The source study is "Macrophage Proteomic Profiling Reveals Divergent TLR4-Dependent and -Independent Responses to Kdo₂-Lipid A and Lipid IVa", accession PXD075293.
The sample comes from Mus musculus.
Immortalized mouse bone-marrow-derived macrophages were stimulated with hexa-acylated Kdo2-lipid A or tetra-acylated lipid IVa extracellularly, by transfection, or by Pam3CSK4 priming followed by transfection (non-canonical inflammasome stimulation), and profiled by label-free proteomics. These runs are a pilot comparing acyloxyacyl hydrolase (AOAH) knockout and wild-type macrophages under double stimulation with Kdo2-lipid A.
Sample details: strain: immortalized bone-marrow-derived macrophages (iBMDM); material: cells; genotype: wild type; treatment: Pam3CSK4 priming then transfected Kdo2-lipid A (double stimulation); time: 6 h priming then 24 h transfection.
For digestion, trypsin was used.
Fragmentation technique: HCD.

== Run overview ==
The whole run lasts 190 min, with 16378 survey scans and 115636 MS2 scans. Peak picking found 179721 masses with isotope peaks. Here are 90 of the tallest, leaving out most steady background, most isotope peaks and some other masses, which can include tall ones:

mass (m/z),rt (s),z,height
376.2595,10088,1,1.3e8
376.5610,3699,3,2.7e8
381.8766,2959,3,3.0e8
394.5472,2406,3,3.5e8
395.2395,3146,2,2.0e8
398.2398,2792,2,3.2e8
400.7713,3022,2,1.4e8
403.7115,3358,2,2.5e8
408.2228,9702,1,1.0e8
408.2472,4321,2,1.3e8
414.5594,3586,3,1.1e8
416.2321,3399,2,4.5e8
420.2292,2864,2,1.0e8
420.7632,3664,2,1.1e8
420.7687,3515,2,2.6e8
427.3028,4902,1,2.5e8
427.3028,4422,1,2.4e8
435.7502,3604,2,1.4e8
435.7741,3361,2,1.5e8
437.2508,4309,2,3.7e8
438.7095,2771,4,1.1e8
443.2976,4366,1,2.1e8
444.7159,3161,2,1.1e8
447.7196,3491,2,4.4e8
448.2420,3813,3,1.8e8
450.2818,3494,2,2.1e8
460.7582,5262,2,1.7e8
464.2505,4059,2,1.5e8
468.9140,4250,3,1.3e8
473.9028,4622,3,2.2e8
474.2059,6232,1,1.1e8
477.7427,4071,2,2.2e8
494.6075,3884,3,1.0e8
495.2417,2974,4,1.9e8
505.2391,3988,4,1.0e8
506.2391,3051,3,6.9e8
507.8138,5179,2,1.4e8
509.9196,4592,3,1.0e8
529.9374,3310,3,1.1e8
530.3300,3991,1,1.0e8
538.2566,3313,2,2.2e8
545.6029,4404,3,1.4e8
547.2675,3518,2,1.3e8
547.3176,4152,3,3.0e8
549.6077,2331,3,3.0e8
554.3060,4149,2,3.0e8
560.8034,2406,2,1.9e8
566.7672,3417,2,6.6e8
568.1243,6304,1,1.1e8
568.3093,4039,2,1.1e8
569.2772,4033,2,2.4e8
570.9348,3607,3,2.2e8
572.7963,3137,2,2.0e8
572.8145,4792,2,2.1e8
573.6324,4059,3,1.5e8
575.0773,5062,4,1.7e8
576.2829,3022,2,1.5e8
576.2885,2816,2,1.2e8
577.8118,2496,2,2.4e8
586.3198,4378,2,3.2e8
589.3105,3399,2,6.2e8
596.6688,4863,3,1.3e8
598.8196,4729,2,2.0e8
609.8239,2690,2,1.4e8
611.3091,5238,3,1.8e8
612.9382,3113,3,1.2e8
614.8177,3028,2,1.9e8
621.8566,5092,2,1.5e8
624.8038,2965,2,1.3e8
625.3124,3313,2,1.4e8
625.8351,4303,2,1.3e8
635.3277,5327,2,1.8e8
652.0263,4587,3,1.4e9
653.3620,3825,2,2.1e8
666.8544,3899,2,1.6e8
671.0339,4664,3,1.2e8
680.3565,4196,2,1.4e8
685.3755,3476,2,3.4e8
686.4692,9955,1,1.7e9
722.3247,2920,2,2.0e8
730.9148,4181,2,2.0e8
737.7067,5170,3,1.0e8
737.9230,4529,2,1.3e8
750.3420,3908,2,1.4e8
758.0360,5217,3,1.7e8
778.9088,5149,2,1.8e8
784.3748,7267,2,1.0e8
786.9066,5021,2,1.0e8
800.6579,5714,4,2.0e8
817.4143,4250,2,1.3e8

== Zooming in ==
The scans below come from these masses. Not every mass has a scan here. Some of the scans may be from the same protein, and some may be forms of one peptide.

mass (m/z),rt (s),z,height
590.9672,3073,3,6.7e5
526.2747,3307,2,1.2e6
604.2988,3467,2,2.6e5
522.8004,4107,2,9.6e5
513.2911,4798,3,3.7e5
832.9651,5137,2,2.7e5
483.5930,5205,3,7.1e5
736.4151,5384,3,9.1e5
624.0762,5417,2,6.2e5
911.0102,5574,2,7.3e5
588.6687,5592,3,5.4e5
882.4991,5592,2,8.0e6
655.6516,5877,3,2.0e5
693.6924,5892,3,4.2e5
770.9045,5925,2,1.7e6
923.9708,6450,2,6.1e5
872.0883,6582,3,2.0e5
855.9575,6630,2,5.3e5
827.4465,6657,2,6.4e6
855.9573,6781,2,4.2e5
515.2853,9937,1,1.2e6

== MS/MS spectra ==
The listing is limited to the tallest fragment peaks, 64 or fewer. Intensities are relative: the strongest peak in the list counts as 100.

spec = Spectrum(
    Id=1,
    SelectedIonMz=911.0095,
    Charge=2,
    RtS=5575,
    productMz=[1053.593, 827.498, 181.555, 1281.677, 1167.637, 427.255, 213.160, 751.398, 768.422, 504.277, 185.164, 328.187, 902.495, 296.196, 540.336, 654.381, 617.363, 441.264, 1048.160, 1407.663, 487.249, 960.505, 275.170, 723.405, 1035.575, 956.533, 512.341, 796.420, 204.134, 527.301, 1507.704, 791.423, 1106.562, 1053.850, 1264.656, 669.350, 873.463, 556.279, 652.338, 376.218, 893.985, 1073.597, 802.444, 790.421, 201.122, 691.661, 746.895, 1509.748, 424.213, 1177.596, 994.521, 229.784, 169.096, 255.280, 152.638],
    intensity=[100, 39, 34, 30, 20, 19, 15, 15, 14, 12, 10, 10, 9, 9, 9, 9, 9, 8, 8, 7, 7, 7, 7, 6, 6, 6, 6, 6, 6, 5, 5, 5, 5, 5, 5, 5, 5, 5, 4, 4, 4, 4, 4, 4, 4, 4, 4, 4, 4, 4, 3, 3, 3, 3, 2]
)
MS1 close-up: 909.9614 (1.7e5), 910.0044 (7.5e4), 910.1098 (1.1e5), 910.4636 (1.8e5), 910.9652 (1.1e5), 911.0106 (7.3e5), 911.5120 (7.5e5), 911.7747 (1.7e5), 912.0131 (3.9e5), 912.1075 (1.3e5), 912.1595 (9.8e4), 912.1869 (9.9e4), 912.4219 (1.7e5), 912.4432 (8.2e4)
Peptide call: unknown

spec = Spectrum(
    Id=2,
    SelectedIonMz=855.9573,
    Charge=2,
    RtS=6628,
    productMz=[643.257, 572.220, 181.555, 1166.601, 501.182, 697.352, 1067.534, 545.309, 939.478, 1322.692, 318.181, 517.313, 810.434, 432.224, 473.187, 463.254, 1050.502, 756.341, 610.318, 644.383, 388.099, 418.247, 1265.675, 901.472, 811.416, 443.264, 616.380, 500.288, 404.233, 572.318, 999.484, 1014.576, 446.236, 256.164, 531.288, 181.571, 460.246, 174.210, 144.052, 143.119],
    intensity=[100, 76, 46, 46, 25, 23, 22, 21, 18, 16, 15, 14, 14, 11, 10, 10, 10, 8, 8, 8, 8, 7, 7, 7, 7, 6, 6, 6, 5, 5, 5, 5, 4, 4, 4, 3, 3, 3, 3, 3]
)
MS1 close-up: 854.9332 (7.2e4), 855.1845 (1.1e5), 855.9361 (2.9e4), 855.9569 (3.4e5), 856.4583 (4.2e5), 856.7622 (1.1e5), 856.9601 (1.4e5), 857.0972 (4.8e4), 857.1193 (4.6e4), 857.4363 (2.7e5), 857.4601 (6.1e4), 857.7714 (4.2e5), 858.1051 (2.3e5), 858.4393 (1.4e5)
Peptide call: none found

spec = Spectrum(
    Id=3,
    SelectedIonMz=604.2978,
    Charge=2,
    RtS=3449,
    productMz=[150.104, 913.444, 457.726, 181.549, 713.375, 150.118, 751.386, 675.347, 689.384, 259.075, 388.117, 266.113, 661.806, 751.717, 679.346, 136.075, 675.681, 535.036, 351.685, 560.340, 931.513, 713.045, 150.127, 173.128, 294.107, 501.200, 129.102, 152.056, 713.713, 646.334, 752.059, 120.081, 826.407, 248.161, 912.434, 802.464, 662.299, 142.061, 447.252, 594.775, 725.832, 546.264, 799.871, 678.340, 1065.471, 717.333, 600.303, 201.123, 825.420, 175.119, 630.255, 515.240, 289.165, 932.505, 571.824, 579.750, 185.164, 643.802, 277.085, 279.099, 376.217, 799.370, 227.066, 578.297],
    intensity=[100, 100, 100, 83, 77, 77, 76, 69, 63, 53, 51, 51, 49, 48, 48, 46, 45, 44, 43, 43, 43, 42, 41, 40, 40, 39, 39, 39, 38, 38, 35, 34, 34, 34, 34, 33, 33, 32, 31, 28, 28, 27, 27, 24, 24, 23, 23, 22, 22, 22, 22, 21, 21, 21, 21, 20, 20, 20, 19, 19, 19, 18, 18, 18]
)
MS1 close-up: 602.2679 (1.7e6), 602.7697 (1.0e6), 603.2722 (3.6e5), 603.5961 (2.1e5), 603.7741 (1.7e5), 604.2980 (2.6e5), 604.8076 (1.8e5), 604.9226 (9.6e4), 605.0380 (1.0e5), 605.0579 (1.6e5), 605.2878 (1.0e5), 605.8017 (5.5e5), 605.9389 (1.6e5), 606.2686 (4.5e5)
Peptide call: EM(ox)ELELAQTK
Confidence: 99%
Next best: none close
Fragment annotation: 248.161 y2, 376.217 y3, 447.252 y4, 560.340 y5, 689.384 y6, 802.464 y7, 931.513 y8, 277.085 b2, 129.102 y1-H2O, 259.075 b2-H2O, 388.117 b3-H2O, 501.200 b4-H2O

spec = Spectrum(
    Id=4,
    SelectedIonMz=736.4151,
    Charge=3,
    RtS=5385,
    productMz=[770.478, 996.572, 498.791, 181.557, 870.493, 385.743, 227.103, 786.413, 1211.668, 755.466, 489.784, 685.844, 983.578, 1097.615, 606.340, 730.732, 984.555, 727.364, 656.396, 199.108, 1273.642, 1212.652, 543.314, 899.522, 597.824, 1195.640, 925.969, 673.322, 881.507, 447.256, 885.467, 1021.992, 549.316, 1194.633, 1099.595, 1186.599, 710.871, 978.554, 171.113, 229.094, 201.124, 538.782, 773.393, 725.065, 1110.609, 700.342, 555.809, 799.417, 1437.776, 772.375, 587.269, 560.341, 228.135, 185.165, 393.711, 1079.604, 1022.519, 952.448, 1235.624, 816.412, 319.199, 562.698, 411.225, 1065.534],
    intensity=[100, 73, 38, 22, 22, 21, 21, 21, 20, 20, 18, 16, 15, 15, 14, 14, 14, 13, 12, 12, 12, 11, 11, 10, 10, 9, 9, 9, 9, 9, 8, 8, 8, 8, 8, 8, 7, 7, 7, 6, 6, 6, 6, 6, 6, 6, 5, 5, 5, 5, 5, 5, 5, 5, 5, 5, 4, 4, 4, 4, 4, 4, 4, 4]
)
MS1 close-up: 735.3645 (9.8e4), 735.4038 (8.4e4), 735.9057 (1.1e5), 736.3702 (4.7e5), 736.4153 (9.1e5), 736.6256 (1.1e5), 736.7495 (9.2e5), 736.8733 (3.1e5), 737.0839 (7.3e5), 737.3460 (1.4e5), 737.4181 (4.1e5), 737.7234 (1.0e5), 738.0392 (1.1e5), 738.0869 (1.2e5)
Peptide call: ISDKVLVDINNPEPLIQTAK
Confidence: 99%
Next best: none close
Fragment annotation: 319.199 y3, 447.256 y4, 560.341 y5, 770.478 y7, 385.743 y7 2+, 899.522 y8, 996.572 y9, 498.791 y9 2+, 1110.609 y10, 555.809 y10 2+, 201.124 b2, 543.314 b5, 656.396 b6, 755.466 b7, 870.493 b8, 983.578 b9, 1097.615 b10, 549.316 b10 2+, 1211.668 b11, 606.340 b11 2+, 1437.776 b13, 881.507 y8-H2O, 978.554 y9-H2O, 489.784 y9-H2O 2+, 1079.604 b10-H2O, 1194.633 b11-NH3, 597.824 b11-NH3 2+, 710.871 b13-NH3 2+, 730.732 p-NH3 3+, 227.103 internal-PE, 228.135 internal-IN, 229.094 internal-NN, 1195.640 b11-NH3 13C
Likely also present: TPSSDVLVFDYTK, charge 2, m/z 736.37; its peaks: 199.108 b2, 411.225 y3, 587.269 b6, 673.322 y5, 799.417 b8, 885.467 y7, 1186.599 y10

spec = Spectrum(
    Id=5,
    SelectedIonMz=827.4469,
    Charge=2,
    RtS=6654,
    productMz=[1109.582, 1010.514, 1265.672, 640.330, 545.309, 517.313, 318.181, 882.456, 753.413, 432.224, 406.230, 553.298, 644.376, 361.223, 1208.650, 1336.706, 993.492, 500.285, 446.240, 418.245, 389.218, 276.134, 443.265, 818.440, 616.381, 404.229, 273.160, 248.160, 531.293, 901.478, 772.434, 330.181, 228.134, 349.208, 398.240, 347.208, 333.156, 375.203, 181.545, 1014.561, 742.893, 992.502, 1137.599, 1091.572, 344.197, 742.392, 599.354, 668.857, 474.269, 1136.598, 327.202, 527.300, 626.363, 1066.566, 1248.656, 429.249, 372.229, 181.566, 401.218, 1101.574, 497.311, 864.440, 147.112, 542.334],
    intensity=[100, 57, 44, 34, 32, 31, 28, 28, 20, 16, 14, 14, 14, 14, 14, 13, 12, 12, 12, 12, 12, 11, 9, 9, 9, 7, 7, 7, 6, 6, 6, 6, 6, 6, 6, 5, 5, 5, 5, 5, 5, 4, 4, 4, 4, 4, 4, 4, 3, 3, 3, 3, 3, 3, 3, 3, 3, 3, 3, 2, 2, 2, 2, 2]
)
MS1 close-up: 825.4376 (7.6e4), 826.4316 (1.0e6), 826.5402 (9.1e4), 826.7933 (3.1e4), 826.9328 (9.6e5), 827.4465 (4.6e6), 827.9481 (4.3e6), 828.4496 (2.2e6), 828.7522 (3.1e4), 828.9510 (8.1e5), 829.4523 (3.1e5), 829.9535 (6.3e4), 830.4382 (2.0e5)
Peptide call: LGFAGVVQEISFGTTK
Confidence: 99%
Next best: none close
Fragment annotation: 147.112 y1, 248.160 y2, 349.208 y3, 406.230 y4, 553.298 y5, 640.330 y6, 753.413 y7, 882.456 y8, 1010.514 y9, 1109.582 y10, 1208.650 y11, 1265.672 y12, 1336.706 y13, 668.857 y13 2+, 742.392 y14 2+, 318.181 b3, 389.218 b4, 446.240 b5, 545.309 b6, 644.376 b7, 772.434 b8, 901.478 b9, 1014.561 b10, 1248.656 b12, 864.440 y8-H2O, 992.502 y9-H2O, 993.492 y9-NH3, 1091.572 y10-H2O, 527.300 b6-H2O, 626.363 b7-H2O, 361.223 a4, 418.245 a5, 517.313 a6, 616.381 a7, 818.440 p-H2O 2+, 228.134 internal-VQ, 276.134 internal-GFA, 327.202 internal-VVQ, 333.156 internal-GFAG, 375.203 internal-FAGV, 742.893 y14 2+ 13C

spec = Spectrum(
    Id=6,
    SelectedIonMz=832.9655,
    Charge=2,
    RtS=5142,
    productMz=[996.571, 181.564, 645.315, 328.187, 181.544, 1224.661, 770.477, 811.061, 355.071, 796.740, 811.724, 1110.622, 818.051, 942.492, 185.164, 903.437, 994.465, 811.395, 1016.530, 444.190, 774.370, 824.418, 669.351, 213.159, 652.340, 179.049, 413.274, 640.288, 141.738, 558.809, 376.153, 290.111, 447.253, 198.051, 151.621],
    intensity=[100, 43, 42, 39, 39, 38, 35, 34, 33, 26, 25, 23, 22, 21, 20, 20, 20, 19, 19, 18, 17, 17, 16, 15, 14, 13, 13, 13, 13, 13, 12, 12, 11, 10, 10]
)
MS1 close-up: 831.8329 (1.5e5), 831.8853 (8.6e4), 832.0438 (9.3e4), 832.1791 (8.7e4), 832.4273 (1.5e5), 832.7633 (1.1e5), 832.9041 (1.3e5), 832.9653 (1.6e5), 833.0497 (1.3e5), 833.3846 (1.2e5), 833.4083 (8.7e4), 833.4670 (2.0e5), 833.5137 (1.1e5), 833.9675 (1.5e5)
Relative to scan 4, the neutral mass is about 542.31 Da lighter. Recurring here: scan 4's y4, y7, y9 and y10. Moved by the same mass: scan 4's b7 to 213.159 (b2 here), b8 to 328.187 (b3 here), b11 to 669.351 (b6 here).
Peptide call: LVDINNPEPLIQTAK
Confidence: 99%
Next best: none close
Fragment annotation: 447.253 y4, 770.477 y7, 996.571 y9, 1110.622 y10, 1224.661 y11, 213.159 b2, 328.187 b3, 669.351 b6, 652.340 b6-NH3, 185.164 a2

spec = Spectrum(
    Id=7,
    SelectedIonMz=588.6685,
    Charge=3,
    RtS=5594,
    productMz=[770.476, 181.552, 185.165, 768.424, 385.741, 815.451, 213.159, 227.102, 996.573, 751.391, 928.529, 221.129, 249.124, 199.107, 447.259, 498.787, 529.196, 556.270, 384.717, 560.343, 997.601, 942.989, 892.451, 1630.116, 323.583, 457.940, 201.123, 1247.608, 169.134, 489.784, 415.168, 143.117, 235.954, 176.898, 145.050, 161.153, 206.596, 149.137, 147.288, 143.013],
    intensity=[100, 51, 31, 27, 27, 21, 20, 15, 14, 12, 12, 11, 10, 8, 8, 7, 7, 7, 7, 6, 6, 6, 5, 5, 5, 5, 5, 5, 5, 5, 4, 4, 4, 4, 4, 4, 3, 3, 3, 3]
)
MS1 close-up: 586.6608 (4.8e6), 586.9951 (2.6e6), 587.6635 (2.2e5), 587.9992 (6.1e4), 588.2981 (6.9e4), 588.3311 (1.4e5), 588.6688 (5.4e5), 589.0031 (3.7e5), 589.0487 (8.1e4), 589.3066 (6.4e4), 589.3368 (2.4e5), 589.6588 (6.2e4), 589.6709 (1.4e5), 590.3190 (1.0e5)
Relative to scan 6, the neutral mass is about 99.07 Da heavier. Recurring here: scan 6's y4, y7 and y9. Shifted by that mass: that scan's b6 to 768.424 (b7 here).
Peptide call: VLVDINNPEPLIQTAK
Confidence: 90%
Next best: none close
Fragment annotation: 447.259 y4, 560.343 y5, 770.476 y7, 385.741 y7 2+, 996.573 y9, 498.787 y9 2+, 213.159 b2, 768.424 b7, 201.123 y2-NH3, 489.784 y9-H2O 2+, 751.391 b7-NH3, 185.165 a2, 199.107 internal-PE-CO, 227.102 internal-PE

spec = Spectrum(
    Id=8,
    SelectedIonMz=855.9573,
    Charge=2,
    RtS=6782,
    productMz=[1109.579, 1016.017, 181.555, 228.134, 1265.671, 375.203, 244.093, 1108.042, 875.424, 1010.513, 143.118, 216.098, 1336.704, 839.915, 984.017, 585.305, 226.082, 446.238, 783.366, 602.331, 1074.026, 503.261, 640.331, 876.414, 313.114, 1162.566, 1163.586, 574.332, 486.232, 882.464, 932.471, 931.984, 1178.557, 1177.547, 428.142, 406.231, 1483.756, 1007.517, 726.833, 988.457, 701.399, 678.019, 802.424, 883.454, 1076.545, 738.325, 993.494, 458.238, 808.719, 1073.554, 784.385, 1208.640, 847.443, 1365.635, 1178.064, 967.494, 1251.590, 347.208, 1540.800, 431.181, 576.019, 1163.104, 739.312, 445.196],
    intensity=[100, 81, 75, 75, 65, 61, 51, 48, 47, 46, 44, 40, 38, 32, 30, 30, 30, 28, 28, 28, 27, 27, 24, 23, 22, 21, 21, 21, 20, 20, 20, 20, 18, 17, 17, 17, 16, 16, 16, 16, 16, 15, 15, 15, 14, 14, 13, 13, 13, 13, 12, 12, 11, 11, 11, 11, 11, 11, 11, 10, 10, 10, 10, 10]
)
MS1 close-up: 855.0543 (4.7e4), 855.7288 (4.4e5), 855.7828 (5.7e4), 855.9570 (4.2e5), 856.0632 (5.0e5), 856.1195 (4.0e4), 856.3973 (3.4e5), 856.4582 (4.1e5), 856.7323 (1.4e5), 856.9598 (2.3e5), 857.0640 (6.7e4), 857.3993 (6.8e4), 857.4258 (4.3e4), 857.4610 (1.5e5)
Compared with scan 5, this peptide measures about 57.02 Da heavier. Shared peaks include that scan's y4, y6, y8, y9, y10, y11, y12 and y13. Shifted by that mass: scan 5's b3 to 375.203, b4 to 446.238, b5 to 503.261, b6 to 602.331, b7 to 701.399.
Peptide call: (cam)-LGFAGVVQEISFGTTK
Confidence: 80%
Next best: something else (prob. 20%)
Fragment annotation: 406.231 y4, 640.331 y6, 882.464 y8, 1010.513 y9, 1109.579 y10, 1208.640 y11, 1265.671 y12, 1336.704 y13, 1540.800 y15, 228.134 b2, 375.203 b3, 446.238 b4, 503.261 b5, 602.331 b6, 701.399 b7, 993.494 y9-NH3, 143.118 a1, 347.208 a3, 574.332 a6, 847.443 p-NH3 2+

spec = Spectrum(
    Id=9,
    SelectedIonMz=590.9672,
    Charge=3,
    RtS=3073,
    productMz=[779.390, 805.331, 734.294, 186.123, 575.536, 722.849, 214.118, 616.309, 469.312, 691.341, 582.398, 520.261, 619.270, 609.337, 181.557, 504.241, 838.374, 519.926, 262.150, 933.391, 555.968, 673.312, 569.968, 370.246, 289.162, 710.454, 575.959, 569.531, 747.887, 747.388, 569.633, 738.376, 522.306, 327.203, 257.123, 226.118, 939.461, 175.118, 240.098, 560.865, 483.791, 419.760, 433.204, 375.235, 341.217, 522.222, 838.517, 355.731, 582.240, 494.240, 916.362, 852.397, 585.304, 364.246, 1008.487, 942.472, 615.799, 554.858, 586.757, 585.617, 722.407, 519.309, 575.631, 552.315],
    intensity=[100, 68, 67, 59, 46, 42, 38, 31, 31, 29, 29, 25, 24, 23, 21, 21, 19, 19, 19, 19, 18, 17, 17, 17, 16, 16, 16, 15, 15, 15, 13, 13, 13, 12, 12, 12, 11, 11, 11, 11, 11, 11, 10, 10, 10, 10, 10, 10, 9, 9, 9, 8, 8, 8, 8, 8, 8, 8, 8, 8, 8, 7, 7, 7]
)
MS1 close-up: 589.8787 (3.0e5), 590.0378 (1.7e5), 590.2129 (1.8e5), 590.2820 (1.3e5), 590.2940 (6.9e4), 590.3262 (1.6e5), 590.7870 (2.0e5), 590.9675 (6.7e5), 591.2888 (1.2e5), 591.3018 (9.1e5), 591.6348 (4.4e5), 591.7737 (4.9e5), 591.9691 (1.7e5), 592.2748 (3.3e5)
Peptide call: KIQVLQQQADDAEER
Confidence: 90%
Next best: none close
Fragment annotation: 175.118 y1, 433.204 y3, 504.241 y4, 619.270 y5, 734.294 y6, 805.331 y7, 933.391 y8, 370.246 b3, 469.312 b4, 582.398 b5, 710.454 b6, 355.731 b6 2+, 838.517 b7, 419.760 b7 2+, 483.791 b8 2+, 519.309 b9 2+, 916.362 y8-NH3, 522.222 y9-H2O 2+, 341.217 internal-IQV

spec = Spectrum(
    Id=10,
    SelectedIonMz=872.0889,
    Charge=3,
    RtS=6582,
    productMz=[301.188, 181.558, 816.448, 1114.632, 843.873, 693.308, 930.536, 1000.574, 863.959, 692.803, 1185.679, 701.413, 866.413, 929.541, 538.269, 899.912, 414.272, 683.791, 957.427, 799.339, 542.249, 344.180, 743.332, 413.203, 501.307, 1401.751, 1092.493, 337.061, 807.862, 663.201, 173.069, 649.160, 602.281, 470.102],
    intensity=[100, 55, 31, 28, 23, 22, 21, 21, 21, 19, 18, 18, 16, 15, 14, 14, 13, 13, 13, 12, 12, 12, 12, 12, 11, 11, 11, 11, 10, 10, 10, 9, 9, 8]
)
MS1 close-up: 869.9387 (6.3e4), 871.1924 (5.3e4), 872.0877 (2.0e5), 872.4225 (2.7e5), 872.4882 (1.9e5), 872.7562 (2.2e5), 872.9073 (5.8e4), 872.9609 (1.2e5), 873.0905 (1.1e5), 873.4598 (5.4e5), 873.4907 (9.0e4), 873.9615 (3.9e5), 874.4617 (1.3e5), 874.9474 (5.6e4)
Peptide call: DRPGTGEDDLEQATEALDSISLPGK
Confidence: 90%
Next best: none close
Fragment annotation: 301.188 y3, 414.272 y4, 501.307 y5, 701.413 y7, 816.448 y8, 929.541 y9, 1000.574 y10, 692.803 b13 2+, 743.332 b14 2+, 807.862 b15 2+, 899.912 b17 2+, 957.427 b18 2+, 683.791 b13-H2O 2+, 799.339 b15-NH3 2+, 1092.493 b21-NH3 2+, 866.413 p-NH3 3+, 693.308 b13 2+ 13C

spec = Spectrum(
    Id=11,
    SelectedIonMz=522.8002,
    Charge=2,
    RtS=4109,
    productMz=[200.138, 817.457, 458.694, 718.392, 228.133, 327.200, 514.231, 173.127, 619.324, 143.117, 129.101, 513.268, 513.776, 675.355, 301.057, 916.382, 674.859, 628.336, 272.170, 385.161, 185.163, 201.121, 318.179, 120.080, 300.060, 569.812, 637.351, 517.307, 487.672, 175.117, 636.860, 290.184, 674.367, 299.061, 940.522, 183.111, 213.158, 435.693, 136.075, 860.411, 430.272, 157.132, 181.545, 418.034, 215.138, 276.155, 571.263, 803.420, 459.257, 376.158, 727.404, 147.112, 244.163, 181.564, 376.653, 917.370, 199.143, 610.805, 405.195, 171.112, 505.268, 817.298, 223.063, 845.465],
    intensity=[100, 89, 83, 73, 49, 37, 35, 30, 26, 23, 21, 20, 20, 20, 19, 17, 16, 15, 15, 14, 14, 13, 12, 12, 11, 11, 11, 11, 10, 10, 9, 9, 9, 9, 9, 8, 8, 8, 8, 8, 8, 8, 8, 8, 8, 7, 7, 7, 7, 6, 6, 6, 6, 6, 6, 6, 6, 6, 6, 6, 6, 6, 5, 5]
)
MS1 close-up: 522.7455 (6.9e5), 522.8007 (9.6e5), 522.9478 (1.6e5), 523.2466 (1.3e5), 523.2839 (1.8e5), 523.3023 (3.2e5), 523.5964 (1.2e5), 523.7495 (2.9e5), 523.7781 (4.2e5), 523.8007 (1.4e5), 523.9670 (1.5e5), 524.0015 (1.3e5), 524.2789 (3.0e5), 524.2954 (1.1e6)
Peptide call: NLVVTIEEK
Confidence: 98%
Next best: none close
Fragment annotation: 147.112 y1, 276.155 y2, 405.195 y3, 619.324 y5, 718.392 y6, 817.457 y7, 228.133 b2, 327.200 b3, 129.101 y1-H2O, 200.138 a2

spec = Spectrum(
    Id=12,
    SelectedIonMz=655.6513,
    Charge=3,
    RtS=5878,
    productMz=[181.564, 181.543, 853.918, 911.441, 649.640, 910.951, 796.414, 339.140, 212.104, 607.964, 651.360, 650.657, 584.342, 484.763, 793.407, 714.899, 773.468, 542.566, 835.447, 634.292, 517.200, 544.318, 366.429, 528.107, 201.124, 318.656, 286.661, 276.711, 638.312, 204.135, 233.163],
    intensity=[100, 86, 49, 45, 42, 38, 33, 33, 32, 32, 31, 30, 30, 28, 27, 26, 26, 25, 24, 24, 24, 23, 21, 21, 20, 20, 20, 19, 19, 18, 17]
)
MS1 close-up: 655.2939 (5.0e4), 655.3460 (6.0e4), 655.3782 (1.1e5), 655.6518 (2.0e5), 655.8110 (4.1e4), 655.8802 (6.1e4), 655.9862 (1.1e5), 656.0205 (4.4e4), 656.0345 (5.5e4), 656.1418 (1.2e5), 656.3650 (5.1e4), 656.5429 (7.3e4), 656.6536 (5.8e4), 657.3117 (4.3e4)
Peptide call: GSNDM(diox)QYQHVIETLIGK
Confidence: 40%
Next best: something else (prob. 60%)
Fragment annotation: 204.135 y2, 714.899 y12 2+, 796.414 y13 2+, 910.951 y15 2+

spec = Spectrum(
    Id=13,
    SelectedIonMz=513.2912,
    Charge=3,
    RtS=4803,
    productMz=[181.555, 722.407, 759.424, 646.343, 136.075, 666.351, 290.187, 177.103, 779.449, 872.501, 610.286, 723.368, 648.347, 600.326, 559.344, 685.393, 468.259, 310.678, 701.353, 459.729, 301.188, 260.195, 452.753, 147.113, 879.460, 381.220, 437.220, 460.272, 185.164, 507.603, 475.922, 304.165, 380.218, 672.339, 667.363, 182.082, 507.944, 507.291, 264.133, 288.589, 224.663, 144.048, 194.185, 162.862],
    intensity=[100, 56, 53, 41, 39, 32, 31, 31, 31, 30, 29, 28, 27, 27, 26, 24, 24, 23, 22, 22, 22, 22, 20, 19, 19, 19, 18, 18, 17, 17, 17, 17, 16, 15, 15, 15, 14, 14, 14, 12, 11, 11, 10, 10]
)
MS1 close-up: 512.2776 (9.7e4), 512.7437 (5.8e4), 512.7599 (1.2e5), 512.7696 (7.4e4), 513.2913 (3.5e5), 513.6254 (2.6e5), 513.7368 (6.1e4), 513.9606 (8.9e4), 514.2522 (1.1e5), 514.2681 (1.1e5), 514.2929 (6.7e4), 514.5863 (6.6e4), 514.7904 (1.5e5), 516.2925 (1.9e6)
Peptide call: RPVDPTLLEELQK
Confidence: 90%
Next best: none close
Fragment annotation: 147.113 y1, 646.343 y5, 759.424 y6, 380.218 y6 2+, 872.501 y7, 468.259 b4, 666.351 b6, 779.449 b7, 648.347 b6-H2O, 381.220 b7-H2O 2+, 507.291 p-H2O 3+
Likely also present: FGVLSDNFK, charge 2, m/z 513.77; its peaks: 304.165 b3, 610.286 y5, 723.368 y6, 879.460 y8

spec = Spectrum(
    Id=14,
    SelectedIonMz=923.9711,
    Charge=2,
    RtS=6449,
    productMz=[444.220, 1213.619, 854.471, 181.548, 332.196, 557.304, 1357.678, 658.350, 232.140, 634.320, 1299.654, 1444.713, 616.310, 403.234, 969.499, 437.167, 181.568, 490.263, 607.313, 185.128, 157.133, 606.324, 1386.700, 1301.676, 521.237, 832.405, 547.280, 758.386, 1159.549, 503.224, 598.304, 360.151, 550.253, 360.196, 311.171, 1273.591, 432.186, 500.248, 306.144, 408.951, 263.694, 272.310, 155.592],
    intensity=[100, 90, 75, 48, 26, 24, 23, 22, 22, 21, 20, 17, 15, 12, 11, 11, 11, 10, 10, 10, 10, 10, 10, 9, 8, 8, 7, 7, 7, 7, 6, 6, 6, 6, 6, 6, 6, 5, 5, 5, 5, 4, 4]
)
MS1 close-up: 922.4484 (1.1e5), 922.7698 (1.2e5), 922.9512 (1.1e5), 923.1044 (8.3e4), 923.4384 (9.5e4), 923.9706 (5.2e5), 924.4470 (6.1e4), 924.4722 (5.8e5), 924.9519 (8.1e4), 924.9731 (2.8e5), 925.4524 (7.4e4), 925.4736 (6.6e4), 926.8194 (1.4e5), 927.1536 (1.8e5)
Peptide call: AIFASGSPFDPVTLPDGR
Confidence: 99%
Next best: none close
Fragment annotation: 232.140 y2, 444.220 y4, 557.304 y5, 658.350 y6, 854.471 y8, 969.499 y9, 1213.619 y11, 607.313 y11 2+, 1357.678 y13, 1444.713 y14, 185.128 b2, 332.196 b3, 403.234 b4, 490.263 b5, 634.320 b7, 598.304 y11-H2O 2+, 616.310 b7-H2O, 157.133 a2, 606.324 a7, 306.144 internal-FAS

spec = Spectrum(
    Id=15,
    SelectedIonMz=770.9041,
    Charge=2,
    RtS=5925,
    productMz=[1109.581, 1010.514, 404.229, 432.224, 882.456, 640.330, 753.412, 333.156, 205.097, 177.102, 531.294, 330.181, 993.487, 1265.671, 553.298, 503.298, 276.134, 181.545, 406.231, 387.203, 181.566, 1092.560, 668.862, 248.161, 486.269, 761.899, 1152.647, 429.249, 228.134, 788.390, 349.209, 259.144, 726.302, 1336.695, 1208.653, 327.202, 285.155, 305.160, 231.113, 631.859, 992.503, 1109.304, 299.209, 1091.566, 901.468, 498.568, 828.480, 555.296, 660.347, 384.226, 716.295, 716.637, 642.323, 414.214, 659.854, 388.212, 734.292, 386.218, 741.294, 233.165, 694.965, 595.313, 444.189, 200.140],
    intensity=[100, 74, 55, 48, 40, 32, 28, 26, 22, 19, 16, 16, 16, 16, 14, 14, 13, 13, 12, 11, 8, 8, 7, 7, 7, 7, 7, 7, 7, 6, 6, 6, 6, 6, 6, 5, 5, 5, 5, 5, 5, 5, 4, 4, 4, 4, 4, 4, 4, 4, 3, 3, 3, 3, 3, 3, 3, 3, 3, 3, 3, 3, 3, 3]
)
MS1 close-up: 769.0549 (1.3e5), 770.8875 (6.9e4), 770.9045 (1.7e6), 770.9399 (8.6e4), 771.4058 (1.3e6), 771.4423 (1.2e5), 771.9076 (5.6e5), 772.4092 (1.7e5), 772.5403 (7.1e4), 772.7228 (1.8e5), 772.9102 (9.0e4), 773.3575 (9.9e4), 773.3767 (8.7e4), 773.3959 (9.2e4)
Compared with scan 5, this peptide measures about 113.09 Da lighter. Recurring here: scan 5's y7, y8, y9, y10, y11, y12, y13 and y13 2+. Shifted by that mass: that scan's b3 to 205.097 (b2 here), b4 to 276.134 (b3 here), b5 to 333.156 (b4 here), b6 to 432.224 (b5 here), b7 to 531.294 (b6 here).
Peptide call: GFAGVVQEISFGTTK
Confidence: 99%
Next best: none close
Fragment annotation: 248.161 y2, 349.209 y3, 406.231 y4, 553.298 y5, 640.330 y6, 753.412 y7, 882.456 y8, 1010.514 y9, 1109.581 y10, 555.296 y10 2+, 1208.653 y11, 1265.671 y12, 1336.695 y13, 668.862 y13 2+, 205.097 b2, 276.134 b3, 333.156 b4, 432.224 b5, 531.294 b6, 788.390 b8, 901.468 b9, 992.503 y9-H2O, 993.487 y9-NH3, 1091.566 y10-H2O, 1092.560 y10-NH3, 659.854 y13-H2O 2+, 660.347 y13-NH3 2+, 414.214 b5-H2O, 642.323 b7-NH3, 177.102 a2, 305.160 a4, 404.229 a5, 503.298 a6, 761.899 p-H2O 2+, 200.140 internal-VQ-CO, 228.134 internal-VQ, 327.202 internal-VVQ, 384.226 internal-GVVQ

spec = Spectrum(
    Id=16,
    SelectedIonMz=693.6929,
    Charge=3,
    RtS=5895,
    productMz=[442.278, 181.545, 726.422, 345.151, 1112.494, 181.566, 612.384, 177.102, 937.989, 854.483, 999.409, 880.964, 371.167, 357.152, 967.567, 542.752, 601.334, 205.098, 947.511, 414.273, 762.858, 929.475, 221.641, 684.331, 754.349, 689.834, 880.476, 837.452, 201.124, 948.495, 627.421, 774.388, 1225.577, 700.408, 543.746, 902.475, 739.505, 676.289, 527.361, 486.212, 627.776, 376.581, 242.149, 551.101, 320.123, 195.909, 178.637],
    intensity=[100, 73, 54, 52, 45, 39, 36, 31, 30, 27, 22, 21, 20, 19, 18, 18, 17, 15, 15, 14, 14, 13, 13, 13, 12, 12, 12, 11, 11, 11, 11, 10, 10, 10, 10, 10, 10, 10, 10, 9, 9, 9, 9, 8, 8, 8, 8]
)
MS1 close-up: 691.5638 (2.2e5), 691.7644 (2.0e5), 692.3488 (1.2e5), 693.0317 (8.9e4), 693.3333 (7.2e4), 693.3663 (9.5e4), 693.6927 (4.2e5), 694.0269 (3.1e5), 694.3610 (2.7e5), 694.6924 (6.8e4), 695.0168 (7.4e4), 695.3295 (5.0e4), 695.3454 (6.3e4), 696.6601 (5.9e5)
Peptide call: GFDDEANHLLLQNGLPAVR
Confidence: 99%
Next best: none close
Fragment annotation: 442.278 y4, 221.641 y4 2+, 612.384 y6, 726.422 y7, 854.483 y8, 967.567 y9, 880.476 y16 2+, 937.989 y17 2+, 205.098 b2, 320.123 b3, 999.409 b9, 1112.494 b10, 1225.577 b11, 762.858 b14 2+, 837.452 y8-NH3, 929.475 y17-NH3 2+, 754.349 b14-NH3 2+, 177.102 a2, 242.149 internal-LQ

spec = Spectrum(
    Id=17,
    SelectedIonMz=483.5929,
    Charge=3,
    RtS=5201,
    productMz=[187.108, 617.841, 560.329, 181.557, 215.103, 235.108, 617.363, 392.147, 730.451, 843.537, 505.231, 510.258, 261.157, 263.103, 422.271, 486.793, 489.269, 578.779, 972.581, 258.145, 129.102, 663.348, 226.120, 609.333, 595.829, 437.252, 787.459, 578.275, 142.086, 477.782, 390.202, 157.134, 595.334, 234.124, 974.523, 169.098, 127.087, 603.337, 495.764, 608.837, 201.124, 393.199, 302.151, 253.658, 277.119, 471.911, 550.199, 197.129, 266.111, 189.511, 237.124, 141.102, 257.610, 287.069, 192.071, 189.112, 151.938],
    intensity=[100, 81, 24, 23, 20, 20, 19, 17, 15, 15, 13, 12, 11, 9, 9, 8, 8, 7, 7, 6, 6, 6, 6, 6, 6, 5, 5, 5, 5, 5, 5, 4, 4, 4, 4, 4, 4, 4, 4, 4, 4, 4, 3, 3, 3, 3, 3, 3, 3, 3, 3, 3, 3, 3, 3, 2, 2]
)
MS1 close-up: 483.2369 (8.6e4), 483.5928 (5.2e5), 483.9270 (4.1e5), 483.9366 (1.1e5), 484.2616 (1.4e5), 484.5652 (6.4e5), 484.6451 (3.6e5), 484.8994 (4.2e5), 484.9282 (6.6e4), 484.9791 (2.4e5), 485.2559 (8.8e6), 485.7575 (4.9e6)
Peptide call: DVDFELIKVEGK(cam)
Confidence: 55%
Next best: DVDFELIKVE(cam)GK (prob. 10%); something else (prob. 35%)
The fragments leave the site open.
Fragment annotation (first sequence): 261.157 y2, 390.202 y3, 489.269 y4, 617.363 y5, 730.451 y6, 843.537 y7, 422.271 y7 2+, 972.581 y8, 486.793 y8 2+, 560.329 y9 2+, 617.841 y10 2+, 215.103 b2, 608.837 y10-H2O 2+, 609.333 y10-NH3 2+, 187.108 a2, 235.108 internal-DF-CO, 263.103 internal-DF, 277.119 internal-FE, 392.147 internal-DFE, 505.231 internal-DFEL

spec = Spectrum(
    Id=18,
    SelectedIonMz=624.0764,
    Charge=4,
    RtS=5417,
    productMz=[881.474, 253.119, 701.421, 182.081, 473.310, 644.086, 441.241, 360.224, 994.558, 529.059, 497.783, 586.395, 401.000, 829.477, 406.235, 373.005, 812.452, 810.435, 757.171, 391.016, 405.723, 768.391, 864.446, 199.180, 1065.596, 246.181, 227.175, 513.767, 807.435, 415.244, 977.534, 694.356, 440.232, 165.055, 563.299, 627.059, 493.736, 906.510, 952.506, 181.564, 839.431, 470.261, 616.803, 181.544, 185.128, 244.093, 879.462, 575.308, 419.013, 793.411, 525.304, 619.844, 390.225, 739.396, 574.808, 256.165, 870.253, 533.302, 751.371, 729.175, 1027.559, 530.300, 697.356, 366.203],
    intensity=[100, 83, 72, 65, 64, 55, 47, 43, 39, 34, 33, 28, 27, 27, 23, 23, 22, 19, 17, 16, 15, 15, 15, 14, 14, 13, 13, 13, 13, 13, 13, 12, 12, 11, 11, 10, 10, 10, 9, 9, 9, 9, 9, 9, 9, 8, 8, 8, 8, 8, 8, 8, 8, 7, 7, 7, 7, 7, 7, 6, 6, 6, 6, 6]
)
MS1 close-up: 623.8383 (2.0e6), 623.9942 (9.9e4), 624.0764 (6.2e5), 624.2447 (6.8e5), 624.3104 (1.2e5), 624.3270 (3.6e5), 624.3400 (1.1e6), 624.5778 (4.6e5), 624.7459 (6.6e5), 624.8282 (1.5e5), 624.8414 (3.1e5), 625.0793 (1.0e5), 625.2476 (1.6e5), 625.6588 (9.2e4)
Peptide call: none found

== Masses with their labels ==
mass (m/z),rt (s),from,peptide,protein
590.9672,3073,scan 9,KIQVLQQQADDAEER,Tpm3 (or a close relative)
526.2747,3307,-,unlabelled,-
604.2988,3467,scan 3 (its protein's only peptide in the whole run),EM(ox)ELELAQTK,Rabgap1 (or a close relative) (rests on one peptide)
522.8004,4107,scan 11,NLVVTIEEK,Gbp7
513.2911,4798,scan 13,RPVDPTLLEELQK,Wdr81
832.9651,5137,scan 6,LVDINNPEPLIQTAK,Cct5
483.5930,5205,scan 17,DVDFELIKVEGK(cam) (uncertain),"Cct5, if the peptide is right"
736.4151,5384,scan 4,ISDKVLVDINNPEPLIQTAK,Cct5
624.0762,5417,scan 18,unlabelled,-
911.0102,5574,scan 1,unlabelled,-
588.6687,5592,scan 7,VLVDINNPEPLIQTAK,Cct5
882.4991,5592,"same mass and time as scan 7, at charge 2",VLVDINNPEPLIQTAK,Cct5
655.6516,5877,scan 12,GSNDM(diox)QYQHVIETLIGK (only a guess),"Cct5, if the peptide is right"
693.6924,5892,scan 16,GFDDEANHLLLQNGLPAVR,Cct5
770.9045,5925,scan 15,GFAGVVQEISFGTTK,Cct5
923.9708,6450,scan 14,AIFASGSPFDPVTLPDGR,Me1
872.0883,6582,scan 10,DRPGTGEDDLEQATEALDSISLPGK,Wdr81
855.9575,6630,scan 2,unlabelled,-
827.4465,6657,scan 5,LGFAGVVQEISFGTTK,Cct5
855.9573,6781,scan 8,(cam)-LGFAGVVQEISFGTTK (uncertain),"Cct5, if the peptide is right"
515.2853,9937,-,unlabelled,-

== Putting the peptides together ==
- Scans 4, 5, 6, 7, 15 and 16: 6 peptides of T-complex protein 1 subunit epsilon (Cct5, P80316). These scans cover residues 151-170, 305-323 and 353-368 of its 541 residues. Scans 8, 12 and 17 may belong here too.
- Scans 10 and 13: 2 peptides of WD repeat-containing protein 81 (Wdr81, Q5ND34). These scans cover residues 645-669 and 1459-1471 of its 1934 residues.